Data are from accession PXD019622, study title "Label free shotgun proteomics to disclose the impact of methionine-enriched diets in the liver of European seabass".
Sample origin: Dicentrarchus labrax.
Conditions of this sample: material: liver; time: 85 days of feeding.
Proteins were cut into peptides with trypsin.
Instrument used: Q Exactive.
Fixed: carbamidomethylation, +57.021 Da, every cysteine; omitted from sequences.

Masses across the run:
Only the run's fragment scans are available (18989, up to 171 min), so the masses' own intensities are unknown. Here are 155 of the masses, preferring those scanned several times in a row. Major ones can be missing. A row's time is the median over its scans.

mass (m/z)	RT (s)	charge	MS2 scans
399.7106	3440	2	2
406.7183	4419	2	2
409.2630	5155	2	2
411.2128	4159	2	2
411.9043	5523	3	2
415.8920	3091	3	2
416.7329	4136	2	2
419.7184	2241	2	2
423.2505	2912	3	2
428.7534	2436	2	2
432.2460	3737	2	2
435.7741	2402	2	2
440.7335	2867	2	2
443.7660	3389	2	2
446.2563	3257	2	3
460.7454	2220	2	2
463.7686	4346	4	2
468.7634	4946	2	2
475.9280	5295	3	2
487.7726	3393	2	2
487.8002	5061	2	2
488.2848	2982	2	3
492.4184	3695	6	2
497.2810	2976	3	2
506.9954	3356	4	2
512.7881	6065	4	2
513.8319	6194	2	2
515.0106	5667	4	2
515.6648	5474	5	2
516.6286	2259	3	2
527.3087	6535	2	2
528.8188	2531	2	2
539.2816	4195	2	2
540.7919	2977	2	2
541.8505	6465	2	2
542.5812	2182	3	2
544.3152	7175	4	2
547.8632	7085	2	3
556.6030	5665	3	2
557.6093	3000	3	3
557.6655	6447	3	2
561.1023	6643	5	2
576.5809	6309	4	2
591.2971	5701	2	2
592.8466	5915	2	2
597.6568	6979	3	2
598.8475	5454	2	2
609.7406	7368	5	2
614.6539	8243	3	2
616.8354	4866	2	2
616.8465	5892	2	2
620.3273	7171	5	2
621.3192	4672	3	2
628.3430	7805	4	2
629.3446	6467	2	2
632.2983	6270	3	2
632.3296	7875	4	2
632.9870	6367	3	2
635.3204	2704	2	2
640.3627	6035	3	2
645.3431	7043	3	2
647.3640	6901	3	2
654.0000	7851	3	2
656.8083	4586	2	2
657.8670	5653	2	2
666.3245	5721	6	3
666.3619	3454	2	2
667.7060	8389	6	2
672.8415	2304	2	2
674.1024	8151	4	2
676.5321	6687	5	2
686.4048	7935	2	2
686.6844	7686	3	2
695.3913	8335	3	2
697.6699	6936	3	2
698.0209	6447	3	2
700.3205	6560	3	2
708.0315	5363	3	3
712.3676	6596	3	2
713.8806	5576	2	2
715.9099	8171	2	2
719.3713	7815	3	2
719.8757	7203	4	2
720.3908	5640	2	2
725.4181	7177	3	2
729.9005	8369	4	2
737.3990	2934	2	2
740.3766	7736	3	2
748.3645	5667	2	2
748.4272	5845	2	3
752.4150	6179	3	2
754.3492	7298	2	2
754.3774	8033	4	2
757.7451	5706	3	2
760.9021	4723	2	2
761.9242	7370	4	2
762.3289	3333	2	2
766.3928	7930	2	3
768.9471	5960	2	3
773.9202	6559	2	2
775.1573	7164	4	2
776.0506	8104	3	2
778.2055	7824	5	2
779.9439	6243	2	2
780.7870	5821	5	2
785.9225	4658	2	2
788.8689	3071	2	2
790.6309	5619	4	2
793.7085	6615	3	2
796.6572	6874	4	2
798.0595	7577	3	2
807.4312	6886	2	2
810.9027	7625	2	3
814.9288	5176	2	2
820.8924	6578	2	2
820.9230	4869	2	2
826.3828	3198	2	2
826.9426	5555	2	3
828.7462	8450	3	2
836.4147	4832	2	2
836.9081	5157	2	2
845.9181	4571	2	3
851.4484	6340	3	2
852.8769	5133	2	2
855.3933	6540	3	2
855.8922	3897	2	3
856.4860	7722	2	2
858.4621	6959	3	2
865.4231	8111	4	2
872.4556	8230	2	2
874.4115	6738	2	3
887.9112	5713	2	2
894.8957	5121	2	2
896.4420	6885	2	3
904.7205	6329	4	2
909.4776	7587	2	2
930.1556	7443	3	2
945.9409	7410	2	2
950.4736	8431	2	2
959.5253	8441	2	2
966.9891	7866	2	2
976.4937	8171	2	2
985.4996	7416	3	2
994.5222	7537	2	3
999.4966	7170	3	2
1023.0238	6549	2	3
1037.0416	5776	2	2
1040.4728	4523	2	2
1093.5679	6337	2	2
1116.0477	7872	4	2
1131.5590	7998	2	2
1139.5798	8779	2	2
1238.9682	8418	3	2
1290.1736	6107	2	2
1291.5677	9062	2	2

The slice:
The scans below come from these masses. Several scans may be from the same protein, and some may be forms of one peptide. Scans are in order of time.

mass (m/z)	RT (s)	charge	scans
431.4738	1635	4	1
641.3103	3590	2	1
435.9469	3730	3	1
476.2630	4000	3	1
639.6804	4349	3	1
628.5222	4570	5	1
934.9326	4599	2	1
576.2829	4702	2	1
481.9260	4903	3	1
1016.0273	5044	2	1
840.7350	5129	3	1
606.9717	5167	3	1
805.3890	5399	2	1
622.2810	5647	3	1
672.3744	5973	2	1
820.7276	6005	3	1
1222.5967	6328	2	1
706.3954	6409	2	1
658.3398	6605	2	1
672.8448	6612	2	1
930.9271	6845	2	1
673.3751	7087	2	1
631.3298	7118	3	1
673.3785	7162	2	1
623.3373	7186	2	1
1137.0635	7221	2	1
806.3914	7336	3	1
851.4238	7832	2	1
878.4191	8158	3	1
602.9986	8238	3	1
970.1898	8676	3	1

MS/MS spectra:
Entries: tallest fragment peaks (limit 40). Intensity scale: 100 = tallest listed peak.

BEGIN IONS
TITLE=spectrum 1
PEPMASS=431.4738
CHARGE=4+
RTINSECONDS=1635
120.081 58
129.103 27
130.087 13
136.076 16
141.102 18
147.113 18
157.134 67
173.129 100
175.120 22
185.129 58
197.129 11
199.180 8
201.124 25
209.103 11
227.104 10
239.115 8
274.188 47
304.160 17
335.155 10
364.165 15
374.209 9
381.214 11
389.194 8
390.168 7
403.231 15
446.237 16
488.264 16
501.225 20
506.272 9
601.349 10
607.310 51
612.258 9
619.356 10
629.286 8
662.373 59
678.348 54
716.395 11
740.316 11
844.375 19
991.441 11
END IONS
Annotated peaks: y1+ 147.11, y3+ 364.17, y4+ 501.23, y5+ 629.29, y7+ 844.38, y8+ 991.44, b6+ 619.36, y1-H2O+ 129.10, y1-NH3+ 130.09, y5-NH3+ 612.26, y6-NH3+ 740.32, b6-H2O+ 601.35, int PAHTV 506.27, imm(F) 120.08
ID: IPAHTVIFSQQHCGK (secure)
From: Dysferlin, limb girdle muscular dystrophy 2B (autosomal recessive) (dysf, A0A8C4H4J8)

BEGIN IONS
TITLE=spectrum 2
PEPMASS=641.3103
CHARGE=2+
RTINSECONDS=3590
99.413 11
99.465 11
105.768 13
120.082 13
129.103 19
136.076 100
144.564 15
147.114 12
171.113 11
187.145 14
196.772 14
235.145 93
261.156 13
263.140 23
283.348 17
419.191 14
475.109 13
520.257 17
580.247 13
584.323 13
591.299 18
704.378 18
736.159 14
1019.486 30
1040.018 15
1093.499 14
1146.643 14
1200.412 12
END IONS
Annotated peaks: y1+ 147.11, y2+ 261.16, y5+ 520.26, y6+ 591.30, y7+ 704.38, y10+ 1019.49, b2+ 263.14, y1-H2O+ 129.10, a2+ 235.15, imm(Y) 136.08
ID: YVEADIAGMANK (secure)
From: Si:ch211-286o17.1 (si:ch211-286o17.1, A0A8P4K240)

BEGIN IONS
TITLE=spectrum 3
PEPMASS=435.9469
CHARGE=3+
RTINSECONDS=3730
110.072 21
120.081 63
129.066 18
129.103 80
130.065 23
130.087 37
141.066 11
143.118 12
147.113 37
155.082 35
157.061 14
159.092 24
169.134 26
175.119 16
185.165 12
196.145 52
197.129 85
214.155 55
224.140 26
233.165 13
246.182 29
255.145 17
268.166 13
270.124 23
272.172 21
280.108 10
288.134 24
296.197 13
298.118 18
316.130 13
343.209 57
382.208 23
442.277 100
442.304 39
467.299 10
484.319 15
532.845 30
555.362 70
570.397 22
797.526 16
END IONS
Annotated peaks: y1+ 147.11, y2+ 246.18, y4+ 442.30, y5+ 570.40, y7+ 797.53, y9++ 484.32, y10++ 532.85, y1-H2O+ 129.10, y1-NH3+ 130.09, b2-H2O+ 224.14, a2+ 214.16, int LPG 268.17, int PVV 296.20, int PGIN 382.21
ID: QLPGINIKPVVK (secure)
From: Dysferlin, limb girdle muscular dystrophy 2B (autosomal recessive) (dysf, A0A8C4H4J8)

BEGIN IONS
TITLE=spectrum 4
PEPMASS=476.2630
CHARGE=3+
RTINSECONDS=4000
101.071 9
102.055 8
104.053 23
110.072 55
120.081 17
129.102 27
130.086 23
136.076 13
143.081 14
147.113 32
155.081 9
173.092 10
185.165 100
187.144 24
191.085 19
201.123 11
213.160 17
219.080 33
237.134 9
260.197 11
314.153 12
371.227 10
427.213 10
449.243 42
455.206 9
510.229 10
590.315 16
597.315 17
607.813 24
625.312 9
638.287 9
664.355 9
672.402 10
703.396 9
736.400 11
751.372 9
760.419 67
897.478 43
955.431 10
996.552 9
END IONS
Annotated peaks: y1+ 147.11, y2+ 260.20, y5+ 590.32, y6+ 703.40, y7+ 760.42, y8+ 897.48, y8++ 449.24, y9+ 996.55, y11++ 607.81, y12++ 664.36, b2+ 213.16, y1-H2O+ 129.10, y1-NH3+ 130.09, y3-NH3+ 371.23, a2+ 185.17, int SM-CO 191.09, int LS 201.12, int SM 219.08, int VH 237.13, int SMVH 455.21, imm(Q) 101.07, imm(M) 104.05, imm(H) 110.07
ID: VLSMVHGLSDQLK (secure)
From: Perilipin (plin3, A0A8P4KHG9)

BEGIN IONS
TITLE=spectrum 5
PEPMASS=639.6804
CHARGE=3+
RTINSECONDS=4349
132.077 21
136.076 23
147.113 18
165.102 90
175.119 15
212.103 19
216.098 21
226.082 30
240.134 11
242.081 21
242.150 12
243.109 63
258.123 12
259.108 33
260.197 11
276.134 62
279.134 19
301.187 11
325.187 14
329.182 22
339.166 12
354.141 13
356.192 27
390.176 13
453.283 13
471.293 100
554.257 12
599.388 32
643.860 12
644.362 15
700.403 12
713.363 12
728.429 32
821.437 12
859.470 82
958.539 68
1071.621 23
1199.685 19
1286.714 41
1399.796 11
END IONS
Annotated peaks: y1+ 147.11, y2+ 260.20, y4+ 471.29, y5+ 599.39, y6+ 728.43, y7+ 859.47, y8+ 958.54, y9+ 1071.62, y11+ 1199.69, y12+ 1286.71, y12++ 643.86, y13+ 1399.80, y13++ 700.40, b2+ 276.13, b3+ 390.18, y4-H2O+ 453.28, b2-H2O+ 258.12, b2-NH3+ 259.11, int PN 212.10, int SGA 216.10, int QL 242.15, int QN 243.11, int PNI 325.19, int QLS 329.18, int NQL 356.19, y12++ isotope 644.36
ID: FQNQLSGAIVMEKPNIK (secure)
From: vesicle-fusing ATPase (vps4b, A0A8C4EU96)

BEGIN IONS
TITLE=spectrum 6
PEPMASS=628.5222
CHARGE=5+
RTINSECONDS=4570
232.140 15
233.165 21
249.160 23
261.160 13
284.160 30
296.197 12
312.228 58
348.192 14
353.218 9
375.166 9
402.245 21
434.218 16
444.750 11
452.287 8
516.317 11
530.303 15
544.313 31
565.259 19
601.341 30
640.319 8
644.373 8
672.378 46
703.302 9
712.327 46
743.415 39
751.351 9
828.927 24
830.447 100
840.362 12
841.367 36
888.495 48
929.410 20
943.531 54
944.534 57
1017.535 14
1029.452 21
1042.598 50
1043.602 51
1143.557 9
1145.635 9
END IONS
Annotated peaks: y4+ 516.32, y5+ 644.37, y7+ 888.50, y7++ 444.75, y9+ 1145.64, y13++ 828.93, b2+ 261.16, b3+ 348.19, b5+ 544.31, b9+ 1017.54, a2+ 233.17
ID: FLSPVVPNYDNVHPNYHKEPFQQQLK (probable)
From: Eukaryotic translation initiation factor 3 subunit L (EIF3L, A0A8C4ETX0)
Probably mixed in: VIVLSAAAQGIGR (2+, m/z 627.88): y2+ 232.14, b3+ 312.23, y4+ 402.25, y5+ 530.30, y6+ 601.34, y7+ 672.38, y8+ 743.42, y9+ 830.45, y10+ 943.53, y11+ 1042.60

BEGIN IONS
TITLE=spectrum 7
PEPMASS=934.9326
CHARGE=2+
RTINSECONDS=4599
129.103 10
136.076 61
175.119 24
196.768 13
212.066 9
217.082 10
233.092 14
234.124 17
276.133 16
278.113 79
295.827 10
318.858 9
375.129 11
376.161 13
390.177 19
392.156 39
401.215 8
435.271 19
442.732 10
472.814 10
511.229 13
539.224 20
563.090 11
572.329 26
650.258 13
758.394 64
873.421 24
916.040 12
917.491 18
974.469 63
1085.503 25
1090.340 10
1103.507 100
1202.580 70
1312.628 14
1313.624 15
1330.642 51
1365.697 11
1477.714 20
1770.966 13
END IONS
Annotated peaks: y1+ 175.12, y3+ 435.27, y4+ 572.33, y6+ 758.39, y7+ 873.42, y8+ 974.47, y9+ 1103.51, y10+ 1202.58, y11+ 1330.64, y12+ 1477.71, b2+ 278.11, b3+ 392.16, b4+ 539.22, y9-H2O+ 1085.50, y11-H2O+ 1312.63, b3-NH3+ 375.13, b5-NH3+ 650.26, a4+ 511.23, int TD 217.08, int FQ 276.13, int NNF 376.16, int NFQ 390.18, imm(Y) 136.08, y11-H2O+ isotope 1313.62
ID: YNNFQVETDGEHFLR (secure)
From: SEC24 homolog D, COPII coat complex component (sec24d, A0A8C4I6M0)

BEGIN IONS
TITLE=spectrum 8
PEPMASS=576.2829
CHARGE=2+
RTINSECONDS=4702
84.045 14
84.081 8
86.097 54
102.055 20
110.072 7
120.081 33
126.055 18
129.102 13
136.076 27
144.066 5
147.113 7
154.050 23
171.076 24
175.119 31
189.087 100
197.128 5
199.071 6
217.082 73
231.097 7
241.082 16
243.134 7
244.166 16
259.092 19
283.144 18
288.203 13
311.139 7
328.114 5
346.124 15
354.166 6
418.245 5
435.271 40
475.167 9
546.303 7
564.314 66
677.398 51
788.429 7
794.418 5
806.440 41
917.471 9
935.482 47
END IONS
Annotated peaks: y1+ 175.12, y2+ 288.20, y3+ 435.27, y4+ 564.31, y5+ 677.40, y6+ 806.44, y7+ 935.48, b2+ 217.08, b3+ 346.12, b4+ 475.17, y3-NH3+ 418.25, y4-H2O+ 546.30, y6-H2O+ 788.43, y7-H2O+ 917.47, b2-H2O+ 199.07, b3-H2O+ 328.11, a2+ 189.09, int EE-CO 231.10, int EE-H2O 241.08, int EI 243.13, int EE 259.09, imm(E-H2O) 84.05, imm(L/I) 86.10, imm(E) 102.06, imm(F) 120.08
ID: SEEEIEFLR (secure)
From: Eukaryotic translation initiation factor 3 subunit L (EIF3L, A0A8C4ETX0)

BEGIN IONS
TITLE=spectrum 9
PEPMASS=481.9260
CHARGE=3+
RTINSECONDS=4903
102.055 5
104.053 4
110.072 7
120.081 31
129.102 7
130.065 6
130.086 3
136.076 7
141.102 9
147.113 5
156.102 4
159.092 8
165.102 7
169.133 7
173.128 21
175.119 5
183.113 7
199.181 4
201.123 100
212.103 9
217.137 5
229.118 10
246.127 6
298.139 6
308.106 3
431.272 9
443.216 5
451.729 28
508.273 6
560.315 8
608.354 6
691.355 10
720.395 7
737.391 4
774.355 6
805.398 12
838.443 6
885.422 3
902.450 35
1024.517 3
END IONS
Annotated peaks: y1+ 147.11, y4+ 431.27, y5+ 560.32, y6+ 691.36, y7+ 805.40, y8+ 902.45, y8++ 451.73, y9++ 508.27, b2+ 229.12, y1-H2O+ 129.10, y1-NH3+ 130.09, y8-NH3+ 885.42, y8-NH3++ 443.22, b3-H2O+ 298.14, a2+ 201.12, int PN 212.10, imm(E) 102.06, imm(M) 104.05
ID: DLSLLPNMEAGRK (secure)
From: Regulator of microtubule dynamics protein 1 (FAM82B, E6ZI84)
Probably mixed in: FCIWTESAFRK (3+, m/z 482.24): b2+ 308.11, y5+ 608.35, y6+ 737.39, y7+ 838.44, y8+ 1024.52

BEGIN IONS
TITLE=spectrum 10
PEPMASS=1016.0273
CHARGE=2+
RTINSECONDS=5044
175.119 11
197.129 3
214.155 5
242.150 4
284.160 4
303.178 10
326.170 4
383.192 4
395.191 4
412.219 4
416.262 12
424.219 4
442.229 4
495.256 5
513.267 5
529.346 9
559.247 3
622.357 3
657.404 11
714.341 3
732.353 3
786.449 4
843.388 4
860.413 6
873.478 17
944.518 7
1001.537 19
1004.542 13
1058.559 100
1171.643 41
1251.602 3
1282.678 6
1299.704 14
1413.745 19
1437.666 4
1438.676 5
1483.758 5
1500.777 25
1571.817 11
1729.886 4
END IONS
Annotated peaks: y1+ 175.12, y2+ 303.18, y3+ 416.26, y4+ 529.35, y5+ 657.40, y6+ 786.45, y7+ 873.48, y8+ 944.52, y9+ 1001.54, y10+ 1058.56, y11+ 1171.64, y12+ 1299.70, y13+ 1413.75, y14+ 1500.78, y15+ 1571.82, y17+ 1729.89, b8+ 732.35, b9+ 860.41, y12-NH3+ 1282.68, y14-NH3+ 1483.76, b3-H2O+ 284.16, b5-H2O+ 442.23, b6-H2O+ 513.27, b8-H2O+ 714.34, b9-NH3+ 843.39, int QI-CO 214.16, int QI 242.15
ID: TSLGTASNQIGGASEQLLQR (secure)
From: Perilipin (plin3, A0A8P4KHG9)

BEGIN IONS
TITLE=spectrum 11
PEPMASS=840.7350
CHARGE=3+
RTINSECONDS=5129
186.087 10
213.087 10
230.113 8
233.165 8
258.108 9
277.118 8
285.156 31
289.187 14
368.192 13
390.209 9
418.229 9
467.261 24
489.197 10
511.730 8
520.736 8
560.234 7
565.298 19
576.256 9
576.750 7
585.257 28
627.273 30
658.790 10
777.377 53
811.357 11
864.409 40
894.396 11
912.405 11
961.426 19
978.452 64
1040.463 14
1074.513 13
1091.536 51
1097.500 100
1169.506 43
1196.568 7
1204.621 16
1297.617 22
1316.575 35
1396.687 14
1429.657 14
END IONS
Annotated peaks: y3+ 289.19, y4+ 418.23, y5+ 565.30, y7+ 777.38, y8+ 864.41, y9+ 978.45, y10+ 1091.54, y11+ 1204.62, b6+ 627.27, b8+ 811.36, b9+ 912.41, b10+ 1040.46, b10++ 520.74, b11+ 1169.51, b11++ 585.26, b12+ 1316.58, b12++ 658.79, b13+ 1429.66, y9-NH3+ 961.43, y10-NH3+ 1074.51, b9-H2O+ 894.40, b10-H2O++ 511.73, b11-H2O++ 576.26, int DP 213.09, int TQ 230.11, int QE 258.11, int EF 277.12, int PDFE 489.20, int PDFEA 560.23
ID: TTATHDPSTQEFIINSPDFEAAK (secure)
From: Acyl-coenzyme A oxidase (A0A8C4GXS4)

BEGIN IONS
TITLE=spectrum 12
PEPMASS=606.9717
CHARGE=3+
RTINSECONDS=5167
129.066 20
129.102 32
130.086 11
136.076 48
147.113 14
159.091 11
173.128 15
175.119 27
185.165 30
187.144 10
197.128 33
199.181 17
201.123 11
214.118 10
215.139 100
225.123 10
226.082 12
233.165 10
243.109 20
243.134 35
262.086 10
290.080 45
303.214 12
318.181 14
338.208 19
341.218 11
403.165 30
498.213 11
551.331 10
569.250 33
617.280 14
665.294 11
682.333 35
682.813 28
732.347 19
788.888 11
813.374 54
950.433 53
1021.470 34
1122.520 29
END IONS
Annotated peaks: y1+ 175.12, y3+ 498.21, y4+ 569.25, y5+ 682.33, y6+ 813.37, y7+ 950.43, y8+ 1021.47, y9+ 1122.52, y11++ 682.81, y12++ 732.35, y13++ 788.89, b2+ 243.13, y10-NH3++ 617.28, b2-H2O+ 225.12, b3-H2O+ 338.21, a2+ 215.14, int VN 214.12, int NQ 243.11, imm(Y) 136.08
ID: EILVNQTAHMLACYR (secure)
From: SEC24 homolog D, COPII coat complex component (sec24d, A0A8C4I6M0)

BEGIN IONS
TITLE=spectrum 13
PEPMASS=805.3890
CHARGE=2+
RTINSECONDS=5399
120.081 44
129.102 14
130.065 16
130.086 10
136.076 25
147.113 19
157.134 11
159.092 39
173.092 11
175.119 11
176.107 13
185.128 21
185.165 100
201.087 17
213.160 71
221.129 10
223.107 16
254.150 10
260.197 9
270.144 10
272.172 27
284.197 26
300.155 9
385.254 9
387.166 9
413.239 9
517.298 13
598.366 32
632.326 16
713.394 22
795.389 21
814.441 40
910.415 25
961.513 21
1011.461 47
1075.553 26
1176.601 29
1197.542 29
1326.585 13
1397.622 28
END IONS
Annotated peaks: y1+ 147.11, y2+ 260.20, y4+ 517.30, y5+ 632.33, y6+ 795.39, y7+ 910.42, y8+ 1011.46, y9+ 1197.54, y10+ 1326.59, y11+ 1397.62, b2+ 213.16, b3+ 284.20, b4+ 413.24, y1-H2O+ 129.10, y1-NH3+ 130.09, a2+ 185.17, int AE-CO 173.09, int AE 201.09, int VAE 300.16, int AEW 387.17, imm(Y) 136.08, imm(W) 159.09
ID: IVAEWTDYDQEIK (secure)
From: UDP-glucose ceramide glucosyltransferase-like 1 (uggt1, A0A8C4EPA9)

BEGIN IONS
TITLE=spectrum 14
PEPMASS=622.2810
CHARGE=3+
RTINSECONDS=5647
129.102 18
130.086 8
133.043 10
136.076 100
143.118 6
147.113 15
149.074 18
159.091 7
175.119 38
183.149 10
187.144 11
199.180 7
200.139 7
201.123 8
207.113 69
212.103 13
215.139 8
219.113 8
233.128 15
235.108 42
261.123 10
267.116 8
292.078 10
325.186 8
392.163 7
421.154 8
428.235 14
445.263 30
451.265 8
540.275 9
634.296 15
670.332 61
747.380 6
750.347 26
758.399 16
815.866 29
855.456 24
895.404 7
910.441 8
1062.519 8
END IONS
Annotated peaks: y1+ 175.12, y4+ 445.26, y9++ 540.28, y11++ 670.33, y12++ 750.35, y13++ 815.87, b2+ 235.11, y4-NH3+ 428.24, y9-NH3+ 1062.52, a2+ 207.11, int PY-CO 233.13, int PY 261.12, int MC 292.08, int PYM 392.16, int CPY 421.15, imm(C(cam)) 133.04, imm(Y) 136.08
ID: AYMCPYMQFIDGGRR (probable)
From: SEC24 homolog D, COPII coat complex component (sec24d, A0A8C4I6M0)

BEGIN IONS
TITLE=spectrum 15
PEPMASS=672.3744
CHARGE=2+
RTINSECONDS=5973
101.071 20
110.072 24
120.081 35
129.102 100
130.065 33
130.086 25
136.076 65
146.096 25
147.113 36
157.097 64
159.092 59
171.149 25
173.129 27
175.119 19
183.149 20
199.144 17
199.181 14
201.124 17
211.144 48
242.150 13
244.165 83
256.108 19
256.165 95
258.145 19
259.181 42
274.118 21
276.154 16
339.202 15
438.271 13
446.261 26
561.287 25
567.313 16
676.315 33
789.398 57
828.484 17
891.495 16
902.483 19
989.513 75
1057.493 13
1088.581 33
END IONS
Annotated peaks: y1+ 147.11, y2+ 276.15, y4+ 446.26, y5+ 561.29, y6+ 676.32, y7+ 789.40, y8+ 902.48, y9+ 989.51, y10+ 1088.58, b2+ 157.10, b3+ 256.17, y1-NH3+ 130.09, y2-H2O+ 258.15, a2+ 129.10, int VV-CO 171.15, int SI-CO 173.13, int VV 199.14, int SI 201.12
ID: GVVVSILDDGIEK (secure)
From: Furin (paired basic amino acid cleaving enzyme) a (furina, A0A8P4GA17)

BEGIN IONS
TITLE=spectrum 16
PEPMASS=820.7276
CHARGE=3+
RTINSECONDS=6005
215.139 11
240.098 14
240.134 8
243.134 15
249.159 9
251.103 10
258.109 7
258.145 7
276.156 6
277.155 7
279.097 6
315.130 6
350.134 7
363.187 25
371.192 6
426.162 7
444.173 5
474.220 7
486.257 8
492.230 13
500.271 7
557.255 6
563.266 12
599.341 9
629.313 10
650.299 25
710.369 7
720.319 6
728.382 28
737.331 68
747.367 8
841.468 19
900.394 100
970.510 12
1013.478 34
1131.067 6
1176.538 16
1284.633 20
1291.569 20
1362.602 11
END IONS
Annotated peaks: y2+ 276.16, y3+ 363.19, y4+ 492.23, y5+ 563.27, y6+ 650.30, y7+ 737.33, y8+ 900.39, y9+ 1013.48, y10+ 1176.54, y11+ 1291.57, y12+ 1362.60, b2+ 243.13, b4+ 500.27, b5+ 629.31, b6+ 728.38, b7+ 841.47, b8+ 970.51, b11+ 1284.63, y2-H2O+ 258.15, y4-H2O+ 474.22, b6-H2O+ 710.37, a2+ 215.14, int EQ-H2O 240.10, int YL-CO 249.16, int YS 251.10, int EQ 258.11, int YL 277.16, int DY 279.10, int QAD 315.13, int ADY 350.13, int LEQ 371.19, int EQAD 444.17, int KEEV 486.26
ID: LEKEEVLEQADYLYSSAESEK (secure)
From: Regulator of microtubule dynamics protein 1 (FAM82B, E6ZI84)

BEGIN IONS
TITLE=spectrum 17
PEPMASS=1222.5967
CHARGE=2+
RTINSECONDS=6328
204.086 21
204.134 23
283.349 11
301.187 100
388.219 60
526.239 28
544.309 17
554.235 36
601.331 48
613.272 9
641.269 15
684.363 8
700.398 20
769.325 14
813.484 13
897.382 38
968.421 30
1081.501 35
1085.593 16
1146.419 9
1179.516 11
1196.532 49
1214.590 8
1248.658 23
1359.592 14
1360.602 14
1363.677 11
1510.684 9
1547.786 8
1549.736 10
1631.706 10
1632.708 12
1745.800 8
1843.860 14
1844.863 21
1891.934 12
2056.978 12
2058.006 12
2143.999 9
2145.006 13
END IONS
Annotated peaks: y2+ 204.13, y3+ 301.19, y4+ 388.22, y6+ 544.31, y7+ 601.33, y8+ 700.40, y9+ 813.48, y12+ 1085.59, y13+ 1248.66, y14+ 1363.68, b5+ 554.24, b6+ 641.27, b7+ 769.33, b8+ 897.38, b9+ 968.42, b10+ 1081.50, b11+ 1196.53, b12+ 1359.59, b15+ 1631.71, b17+ 1843.86, b20+ 2056.98, b21+ 2144.00, b11-NH3+ 1179.52, a5+ 526.24, a6+ 613.27, b12+ isotope 1360.60, b15+ isotope 1632.71, b17+ isotope 1844.86, b21+ isotope 2145.01
ID: [Gln->pyro-Glu]-QGTFHSQQALDYGSQLVGGVSPGK (secure)
From: Succinate--CoA ligase [ADP/GDP-forming] subunit alpha, mitochondrial (SUCLG1, A0A8C4J0E8)

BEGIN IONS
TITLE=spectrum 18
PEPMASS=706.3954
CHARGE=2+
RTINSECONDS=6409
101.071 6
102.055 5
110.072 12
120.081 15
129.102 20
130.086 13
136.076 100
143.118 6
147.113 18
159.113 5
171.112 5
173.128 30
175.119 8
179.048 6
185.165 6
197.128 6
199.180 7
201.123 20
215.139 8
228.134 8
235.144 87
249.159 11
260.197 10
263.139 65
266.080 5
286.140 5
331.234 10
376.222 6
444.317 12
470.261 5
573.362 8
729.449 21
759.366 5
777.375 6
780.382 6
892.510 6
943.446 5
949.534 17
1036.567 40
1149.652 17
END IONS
Annotated peaks: y1+ 147.11, y2+ 260.20, y3+ 331.23, y4+ 444.32, y5+ 573.36, y7+ 729.45, y8+ 892.51, y9+ 949.53, y10+ 1036.57, y11+ 1149.65, b2+ 263.14, b3+ 376.22, y1-H2O+ 129.10, y1-NH3+ 130.09, a2+ 235.14, int LS-CO 173.13, int LS 201.12, int GVE 286.14, imm(E) 102.06, imm(Y) 136.08
ID: VYLSGYGVELAIK (secure)
From: UDP-glucose ceramide glucosyltransferase-like 1 (uggt1, A0A8C4EPA9)

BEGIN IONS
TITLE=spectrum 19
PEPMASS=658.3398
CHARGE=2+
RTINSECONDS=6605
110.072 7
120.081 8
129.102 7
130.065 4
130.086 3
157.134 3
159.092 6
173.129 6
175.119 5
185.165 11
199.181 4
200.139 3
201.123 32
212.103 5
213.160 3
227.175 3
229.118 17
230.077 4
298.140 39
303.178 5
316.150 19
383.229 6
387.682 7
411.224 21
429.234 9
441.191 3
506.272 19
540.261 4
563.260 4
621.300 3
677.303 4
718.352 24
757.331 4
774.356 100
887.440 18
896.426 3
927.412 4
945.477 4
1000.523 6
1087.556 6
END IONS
Compared with scan 9, the neutral mass is about 128.09 Da lighter. Recurring here: scan 9's b2+. Shifted by that mass, divided by the ion's charge: scan 9's y4+ to 303.18 (y3+ here), y6+ to 563.26 (y5+ here), y7+ to 677.30 (y6+ here), y8+ to 774.36 (y7+ here), y8++ to 387.68 (y7++ here).
Annotated peaks: y1+ 175.12, y3+ 303.18, y5+ 563.26, y6+ 677.30, y7+ 774.36, y7++ 387.68, y8+ 887.44, y9+ 1000.52, y10+ 1087.56, b2+ 229.12, b3+ 316.15, b4+ 429.23, y7-NH3+ 757.33, b3-H2O+ 298.14, b4-H2O+ 411.22, a2+ 201.12, int LL-CO 199.18, int PN 212.10, int LL 227.18
ID: DLSLLPNMEAGR (secure)
From: Regulator of microtubule dynamics protein 1 (FAM82B, E6ZI84)

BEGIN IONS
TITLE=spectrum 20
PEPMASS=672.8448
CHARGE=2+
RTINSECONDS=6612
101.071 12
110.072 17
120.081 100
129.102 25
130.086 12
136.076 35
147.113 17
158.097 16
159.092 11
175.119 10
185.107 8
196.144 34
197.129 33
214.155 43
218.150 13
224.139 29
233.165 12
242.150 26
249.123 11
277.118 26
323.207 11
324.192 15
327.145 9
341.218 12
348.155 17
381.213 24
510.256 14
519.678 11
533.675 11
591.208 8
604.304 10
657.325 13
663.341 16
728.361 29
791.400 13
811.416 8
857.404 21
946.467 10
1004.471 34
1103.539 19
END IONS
Annotated peaks: y1+ 147.11, y2+ 218.15, y3+ 381.21, y4+ 510.26, y5+ 657.33, y6+ 728.36, y7+ 857.40, y8+ 1004.47, y9+ 1103.54, b2+ 242.15, b3+ 341.22, y1-H2O+ 129.10, y1-NH3+ 130.09, b2-H2O+ 224.14, b3-H2O+ 323.21, b3-NH3+ 324.19, b8-H2O+ 946.47, a1+ 101.07, a2+ 214.16, int FE-CO 249.12, int FE 277.12, int FEA 348.16, imm(F) 120.08, imm(Y) 136.08
ID: QLVFEAFEYAK (secure)
From: Regulator of microtubule dynamics protein 1 (FAM82B, E6ZI84)

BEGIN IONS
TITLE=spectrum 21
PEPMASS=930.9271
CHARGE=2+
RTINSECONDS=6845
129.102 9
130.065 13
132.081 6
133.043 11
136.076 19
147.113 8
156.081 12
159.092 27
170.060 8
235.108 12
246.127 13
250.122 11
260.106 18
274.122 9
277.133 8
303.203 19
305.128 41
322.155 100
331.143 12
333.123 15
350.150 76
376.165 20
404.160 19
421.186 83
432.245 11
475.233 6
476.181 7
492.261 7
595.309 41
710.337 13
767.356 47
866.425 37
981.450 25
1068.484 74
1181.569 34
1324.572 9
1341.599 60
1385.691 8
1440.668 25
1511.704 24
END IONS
Annotated peaks: y1+ 147.11, y3+ 303.20, y4+ 432.25, y5+ 595.31, y6+ 710.34, y7+ 767.36, y8+ 866.43, y9+ 981.45, y10+ 1068.48, y11+ 1181.57, y12+ 1341.60, y13+ 1440.67, y14+ 1511.70, b2+ 350.15, b3+ 421.19, y1-H2O+ 129.10, y12-NH3+ 1324.57, a2+ 322.16, int YA 235.11, int CL-CO 246.13, int VC 260.11, int CL 274.12, int AVC 331.14, int CLSD 476.18, imm(C(cam)) 133.04, imm(Y) 136.08, imm(W) 159.09
ID: WYAVCLSDVGDYEGVK (secure)
From: Regulator of microtubule dynamics protein 1 (FAM82B, E6ZI84)

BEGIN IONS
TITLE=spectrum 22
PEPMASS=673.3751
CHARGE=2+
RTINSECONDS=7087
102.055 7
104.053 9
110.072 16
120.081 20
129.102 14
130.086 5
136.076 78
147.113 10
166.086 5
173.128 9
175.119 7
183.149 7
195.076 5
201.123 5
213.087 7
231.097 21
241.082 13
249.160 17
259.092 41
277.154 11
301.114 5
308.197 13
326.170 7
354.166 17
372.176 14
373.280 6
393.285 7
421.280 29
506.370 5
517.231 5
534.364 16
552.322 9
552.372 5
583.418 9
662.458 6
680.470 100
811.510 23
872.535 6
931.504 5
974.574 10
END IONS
Annotated peaks: y1+ 147.11, y3+ 373.28, y5+ 583.42, y6+ 680.47, y7+ 811.51, y8+ 974.57, b2+ 259.09, b3+ 372.18, y1-H2O+ 129.10, y1-NH3+ 130.09, b2-H2O+ 241.08, b3-H2O+ 354.17, b4-H2O+ 517.23, a1+ 102.06, a2+ 231.10, int LY-CO 249.16, int LY 277.15, int PPI 308.20, int PPII 421.28, int PPIII 534.36, imm(M) 104.05, imm(Y) 136.08
ID: EELYMPPIIIK (secure)
From: Dysferlin, limb girdle muscular dystrophy 2B (autosomal recessive) (dysf, A0A8C4H4J8)

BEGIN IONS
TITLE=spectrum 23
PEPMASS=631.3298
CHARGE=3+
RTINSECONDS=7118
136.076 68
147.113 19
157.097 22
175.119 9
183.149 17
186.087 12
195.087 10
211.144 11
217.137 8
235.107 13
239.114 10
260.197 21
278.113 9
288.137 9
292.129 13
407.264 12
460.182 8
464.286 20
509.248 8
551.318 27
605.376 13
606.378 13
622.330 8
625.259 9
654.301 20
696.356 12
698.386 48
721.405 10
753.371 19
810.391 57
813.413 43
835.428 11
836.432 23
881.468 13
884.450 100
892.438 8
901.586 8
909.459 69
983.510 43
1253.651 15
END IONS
Annotated peaks: -
ID: none found

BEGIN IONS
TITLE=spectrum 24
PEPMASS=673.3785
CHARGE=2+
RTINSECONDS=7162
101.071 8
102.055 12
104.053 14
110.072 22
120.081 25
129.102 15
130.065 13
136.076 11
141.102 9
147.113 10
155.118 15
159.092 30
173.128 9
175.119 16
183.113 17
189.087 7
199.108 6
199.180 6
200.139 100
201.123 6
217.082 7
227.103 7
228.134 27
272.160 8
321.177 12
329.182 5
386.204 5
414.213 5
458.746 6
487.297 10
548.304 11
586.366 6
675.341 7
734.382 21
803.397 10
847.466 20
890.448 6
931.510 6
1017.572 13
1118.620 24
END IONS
Annotated peaks: y1+ 147.11, y3+ 321.18, y5+ 548.30, y6+ 734.38, y7+ 847.47, y9+ 1017.57, y10+ 1118.62, b2+ 228.13, b3+ 329.18, b4+ 386.20, y1-H2O+ 129.10, a2+ 200.14, int LS-CO 173.13, int LS-H2O 183.11, int LS 201.12, int ITG 272.16, int LWN 414.21, imm(W) 159.09
ID: NITGILWNLSSK (secure)
From: Plakophilin-3 (A0A8C4FFY5)

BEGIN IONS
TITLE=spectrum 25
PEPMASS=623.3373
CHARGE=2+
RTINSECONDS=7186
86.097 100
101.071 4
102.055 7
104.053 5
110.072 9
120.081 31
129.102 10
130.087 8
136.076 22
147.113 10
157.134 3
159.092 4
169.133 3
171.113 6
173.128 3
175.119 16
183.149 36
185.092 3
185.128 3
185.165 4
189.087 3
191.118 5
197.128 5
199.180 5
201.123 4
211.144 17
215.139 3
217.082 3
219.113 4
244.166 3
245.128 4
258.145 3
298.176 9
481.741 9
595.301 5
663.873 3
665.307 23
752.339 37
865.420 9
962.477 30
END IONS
Annotated peaks: y1+ 175.12, y5+ 665.31, y6+ 752.34, y7+ 865.42, y8+ 962.48, y8++ 481.74, b2+ 171.11, int IS-CO 173.13, int LP-CO 183.15, int SP 185.09, int IS 201.12, int LP 211.14, int PF 245.13, int PIS 298.18, imm(L/I) 86.10, imm(M) 104.05, imm(F) 120.08
ID: LGLPISPFMDR (secure)
From: Phosphodiesterase (A0A8C4GJ07)

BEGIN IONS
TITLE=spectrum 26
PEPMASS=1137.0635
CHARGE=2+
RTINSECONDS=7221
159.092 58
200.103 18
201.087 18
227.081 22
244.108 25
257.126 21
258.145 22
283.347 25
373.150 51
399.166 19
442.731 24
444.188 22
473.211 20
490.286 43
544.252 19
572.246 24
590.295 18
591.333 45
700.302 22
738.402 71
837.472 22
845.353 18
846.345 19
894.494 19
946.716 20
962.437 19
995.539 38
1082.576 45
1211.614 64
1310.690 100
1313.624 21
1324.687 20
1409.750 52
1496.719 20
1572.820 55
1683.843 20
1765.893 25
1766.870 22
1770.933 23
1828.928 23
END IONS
Annotated peaks: -
ID: no peptide assigned

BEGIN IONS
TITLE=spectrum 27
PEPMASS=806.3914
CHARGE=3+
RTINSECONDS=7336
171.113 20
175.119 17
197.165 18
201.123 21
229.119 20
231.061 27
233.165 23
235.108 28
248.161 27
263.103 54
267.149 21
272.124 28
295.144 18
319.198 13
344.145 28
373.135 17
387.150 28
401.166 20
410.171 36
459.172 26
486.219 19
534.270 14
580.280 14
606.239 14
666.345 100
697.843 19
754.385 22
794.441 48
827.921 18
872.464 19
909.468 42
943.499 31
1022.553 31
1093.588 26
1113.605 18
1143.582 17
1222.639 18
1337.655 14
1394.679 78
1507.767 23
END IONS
Annotated peaks: y2+ 248.16, y3+ 319.20, y6+ 666.35, y7+ 794.44, y8+ 909.47, y9+ 1022.55, y10+ 1093.59, y11+ 1222.64, y12+ 1337.66, y13+ 1394.68, y13++ 697.84, y14+ 1507.77, y14++ 754.39, y15++ 827.92, b3+ 272.12, b4+ 387.15, int IG 171.11, int DL-CO 201.12, int DL 229.12, int DD 231.06, int YA 235.11, int DF 263.10, int FF-CO 267.15, int FF 295.14, int DDL 344.15, int GDEA 373.14, int DFF 410.17, int DDLD 459.17
ID: GVDDLDFFIGDEAIDKPSYATK selected as M+1 (probable)
From: a variant or close relative of Actin-related protein 3 (LOC127366200, A0A8C4HAY6)

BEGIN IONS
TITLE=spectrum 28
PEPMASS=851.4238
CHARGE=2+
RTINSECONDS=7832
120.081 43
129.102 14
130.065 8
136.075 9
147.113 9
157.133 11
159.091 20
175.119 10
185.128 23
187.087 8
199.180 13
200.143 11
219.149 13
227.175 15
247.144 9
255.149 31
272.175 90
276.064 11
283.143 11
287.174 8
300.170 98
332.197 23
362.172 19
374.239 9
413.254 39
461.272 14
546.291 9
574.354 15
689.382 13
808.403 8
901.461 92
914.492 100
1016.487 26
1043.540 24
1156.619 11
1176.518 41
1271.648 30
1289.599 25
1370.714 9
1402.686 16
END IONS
Annotated peaks: y1+ 147.11, y4+ 374.24, y5+ 461.27, y6+ 574.35, y7+ 689.38, y9+ 901.46, y10+ 1016.49, y11+ 1176.52, y12+ 1289.60, y13+ 1402.69, b2+ 300.17, b3+ 413.25, y1-H2O+ 129.10, a2+ 272.18, int LL-CO 199.18, int LL 227.18, int CD 276.06, imm(W) 159.09
ID: WLLLCDPDDLSAGVK (probable)
From: Dysferlin, limb girdle muscular dystrophy 2B (autosomal recessive) (dysf, A0A8C4H4J8)
Probably mixed in: AIFVDLEPSVIDEVR (2+, m/z 851.46): y1+ 175.12, b2+ 185.13, b3+ 332.20, b5+ 546.29, y8+ 914.49, y9+ 1043.54, y10+ 1156.62, y11+ 1271.65, y12+ 1370.71

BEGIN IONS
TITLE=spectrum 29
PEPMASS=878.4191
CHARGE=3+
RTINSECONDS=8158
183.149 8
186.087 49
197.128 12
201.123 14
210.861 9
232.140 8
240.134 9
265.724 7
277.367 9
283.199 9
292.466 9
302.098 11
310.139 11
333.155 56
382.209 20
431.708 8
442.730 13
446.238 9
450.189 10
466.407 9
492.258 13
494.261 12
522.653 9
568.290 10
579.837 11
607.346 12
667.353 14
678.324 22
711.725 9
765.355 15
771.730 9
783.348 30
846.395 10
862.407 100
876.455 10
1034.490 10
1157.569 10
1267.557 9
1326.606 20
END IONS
Annotated peaks: y4+ 492.26, y6+ 678.32, y7+ 765.36, y8+ 862.41, y8++ 431.71, b2+ 186.09, b3+ 333.16, b4+ 446.24, int PV 197.13, int GNLP 382.21, int PVGGAW 568.29
ID: GQFIPVGGAWVEMDGNLPSGESMVR (probable)
From: alpha-mannosidase (man2c1, A0A8C4I753)

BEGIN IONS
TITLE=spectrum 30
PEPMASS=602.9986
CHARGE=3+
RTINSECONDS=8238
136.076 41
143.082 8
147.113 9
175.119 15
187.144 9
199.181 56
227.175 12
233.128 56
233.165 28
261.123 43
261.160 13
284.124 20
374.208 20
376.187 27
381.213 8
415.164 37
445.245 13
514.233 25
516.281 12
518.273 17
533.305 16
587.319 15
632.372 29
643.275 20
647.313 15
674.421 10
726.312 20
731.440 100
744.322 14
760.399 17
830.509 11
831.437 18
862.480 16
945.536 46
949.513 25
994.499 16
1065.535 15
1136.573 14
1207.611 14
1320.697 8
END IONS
Annotated peaks: y1+ 147.11, y3+ 381.21, y4+ 518.27, y5+ 647.31, y6+ 760.40, y7+ 831.44, y8+ 994.50, y9+ 1065.54, y10+ 1136.57, y11+ 1207.61, y12+ 1320.70, b2+ 227.18, a2+ 199.18, int IPY 374.21, int PYLA 445.25, int PYLAA 516.28, int PYLAAA 587.32, imm(Y) 136.08
ID: LIPYLAAAYALEHFSK (secure)
From: Acyl-coenzyme A oxidase (A0A8C4GXS4)

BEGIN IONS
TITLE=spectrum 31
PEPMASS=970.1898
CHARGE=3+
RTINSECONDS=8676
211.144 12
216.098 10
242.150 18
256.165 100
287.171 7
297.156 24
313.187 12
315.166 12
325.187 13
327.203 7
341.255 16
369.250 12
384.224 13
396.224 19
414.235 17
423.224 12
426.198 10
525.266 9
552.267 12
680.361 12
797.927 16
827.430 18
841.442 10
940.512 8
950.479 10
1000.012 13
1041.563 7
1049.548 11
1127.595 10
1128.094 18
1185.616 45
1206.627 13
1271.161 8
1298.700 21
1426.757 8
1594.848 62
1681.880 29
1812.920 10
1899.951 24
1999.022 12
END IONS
Annotated peaks: y3+ 423.22, y4+ 552.27, y5+ 680.36, y6+ 827.43, y7+ 940.51, y8+ 1041.56, y10+ 1185.62, y11+ 1298.70, y12+ 1426.76, y14+ 1594.85, y14++ 797.93, y15+ 1681.88, y15++ 841.44, y16+ 1812.92, y17+ 1899.95, y17++ 950.48, y18+ 1999.02, y18++ 1000.01, y19++ 1049.55, y21++ 1127.60, y23++ 1206.63, b3+ 256.17, b4+ 369.25, a4+ 341.26, int QS 216.10, int LQ 242.15, int PAQ 297.16, int ALQ 313.19, int SAGV 315.17, int AGVV 327.20, int AALQ 384.22, y21++ isotope 1128.09
ID: IAALQSAGVVVSMSPAQLGSTIFKEFEK (secure)
From: Succinate--CoA ligase [ADP/GDP-forming] subunit alpha, mitochondrial (SUCLG1, A0A8C4J0E8)

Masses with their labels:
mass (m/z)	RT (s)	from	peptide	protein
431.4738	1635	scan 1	IPAHTVIFSQQHCGK	dysf
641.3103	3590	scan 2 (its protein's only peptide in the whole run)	YVEADIAGMANK	si:ch211-286o17.1 (rests on one peptide)
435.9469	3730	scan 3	QLPGINIKPVVK	dysf
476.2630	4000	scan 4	VLSMVHGLSDQLK	plin3
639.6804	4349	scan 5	FQNQLSGAIVMEKPNIK	vps4b
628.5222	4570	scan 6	FLSPVVPNYDNVHPNYHKEPFQQQLK	EIF3L
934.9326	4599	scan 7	YNNFQVETDGEHFLR	sec24d
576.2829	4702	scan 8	SEEEIEFLR	EIF3L
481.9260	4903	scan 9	DLSLLPNMEAGRK	FAM82B
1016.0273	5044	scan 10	TSLGTASNQIGGASEQLLQR	plin3
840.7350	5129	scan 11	TTATHDPSTQEFIINSPDFEAAK	Acyl-coenzyme A oxidase (A0A8C4GXS4)
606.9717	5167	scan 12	EILVNQTAHMLACYR	sec24d
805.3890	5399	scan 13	IVAEWTDYDQEIK	uggt1
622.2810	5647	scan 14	AYMCPYMQFIDGGRR	sec24d
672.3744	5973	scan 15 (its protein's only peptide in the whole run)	GVVVSILDDGIEK	furina (rests on one peptide)
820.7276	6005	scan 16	LEKEEVLEQADYLYSSAESEK	FAM82B
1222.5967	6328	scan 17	[Gln->pyro-Glu]-QGTFHSQQALDYGSQLVGGVSPGK	SUCLG1
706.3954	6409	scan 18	VYLSGYGVELAIK	uggt1
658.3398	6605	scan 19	DLSLLPNMEAGR	FAM82B
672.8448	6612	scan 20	QLVFEAFEYAK	FAM82B
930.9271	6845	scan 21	WYAVCLSDVGDYEGVK	FAM82B
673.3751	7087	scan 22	EELYMPPIIIK	dysf
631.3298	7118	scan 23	not assigned	-
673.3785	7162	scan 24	NITGILWNLSSK	Plakophilin-3 (A0A8C4FFY5)
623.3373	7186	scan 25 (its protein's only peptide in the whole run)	LGLPISPFMDR	Phosphodiesterase (A0A8C4GJ07) (rests on one peptide)
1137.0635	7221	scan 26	not assigned	-
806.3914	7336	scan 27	GVDDLDFFIGDEAIDKPSYATK selected as M+1	a variant or close relative of Actin-related protein 3 (A0A8C4HAY6)
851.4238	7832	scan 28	WLLLCDPDDLSAGVK	dysf
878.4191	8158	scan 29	GQFIPVGGAWVEMDGNLPSGESMVR	man2c1
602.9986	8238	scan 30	LIPYLAAAYALEHFSK	Acyl-coenzyme A oxidase (A0A8C4GXS4)
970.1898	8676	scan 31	IAALQSAGVVVSMSPAQLGSTIFKEFEK	SUCLG1

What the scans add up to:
- Scans 1, 3, 22 and 28: 4 peptides of Dysferlin, limb girdle muscular dystrophy 2B (autosomal recessive) (dysf, A0A8C4H4J8). These scans cover residues 251-262, 340-354, 827-841 and 1422-1432 of its 2138 residues.
- Scans 4 and 10: 2 peptides of Perilipin (plin3, A0A8P4KHG9). These scans cover residues 258-277 and 309-321 of its 422 residues.
- Scans 6 and 8: 2 peptides of Eukaryotic translation initiation factor 3 subunit L (EIF3L, A0A8C4ETX0). These scans cover residues 208-216 and 420-445 of its 577 residues.
- Scans 7, 12 and 14: 3 peptides of SEC24 homolog D, COPII coat complex component (sec24d, A0A8C4I6M0). These scans cover residues 400-414, 693-707 and 839-853 of its 1064 residues.
- Scans 9, 16, 19, 20 and 21: 5 peptides of Regulator of microtubule dynamics protein 1 (FAM82B, E6ZI84). These scans cover residues 82-102, 128-140, 142-152 and 167-182 of its 312 residues.
- Scans 11 and 30: 2 peptides of Acyl-coenzyme A oxidase (A0A8C4GXS4). These scans cover residues 232-254 and 416-431 of its 731 residues.
- Scans 13 and 18: 2 peptides of UDP-glucose ceramide glucosyltransferase-like 1 (uggt1, A0A8C4EPA9). These scans cover residues 215-227 and 1456-1468 of its 1493 residues.
- Scans 17 and 31: 2 peptides of Succinate--CoA ligase [ADP/GDP-forming] subunit alpha, mitochondrial (SUCLG1, A0A8C4J0E8). These scans cover residues 45-68 and 293-320 of its 324 residues.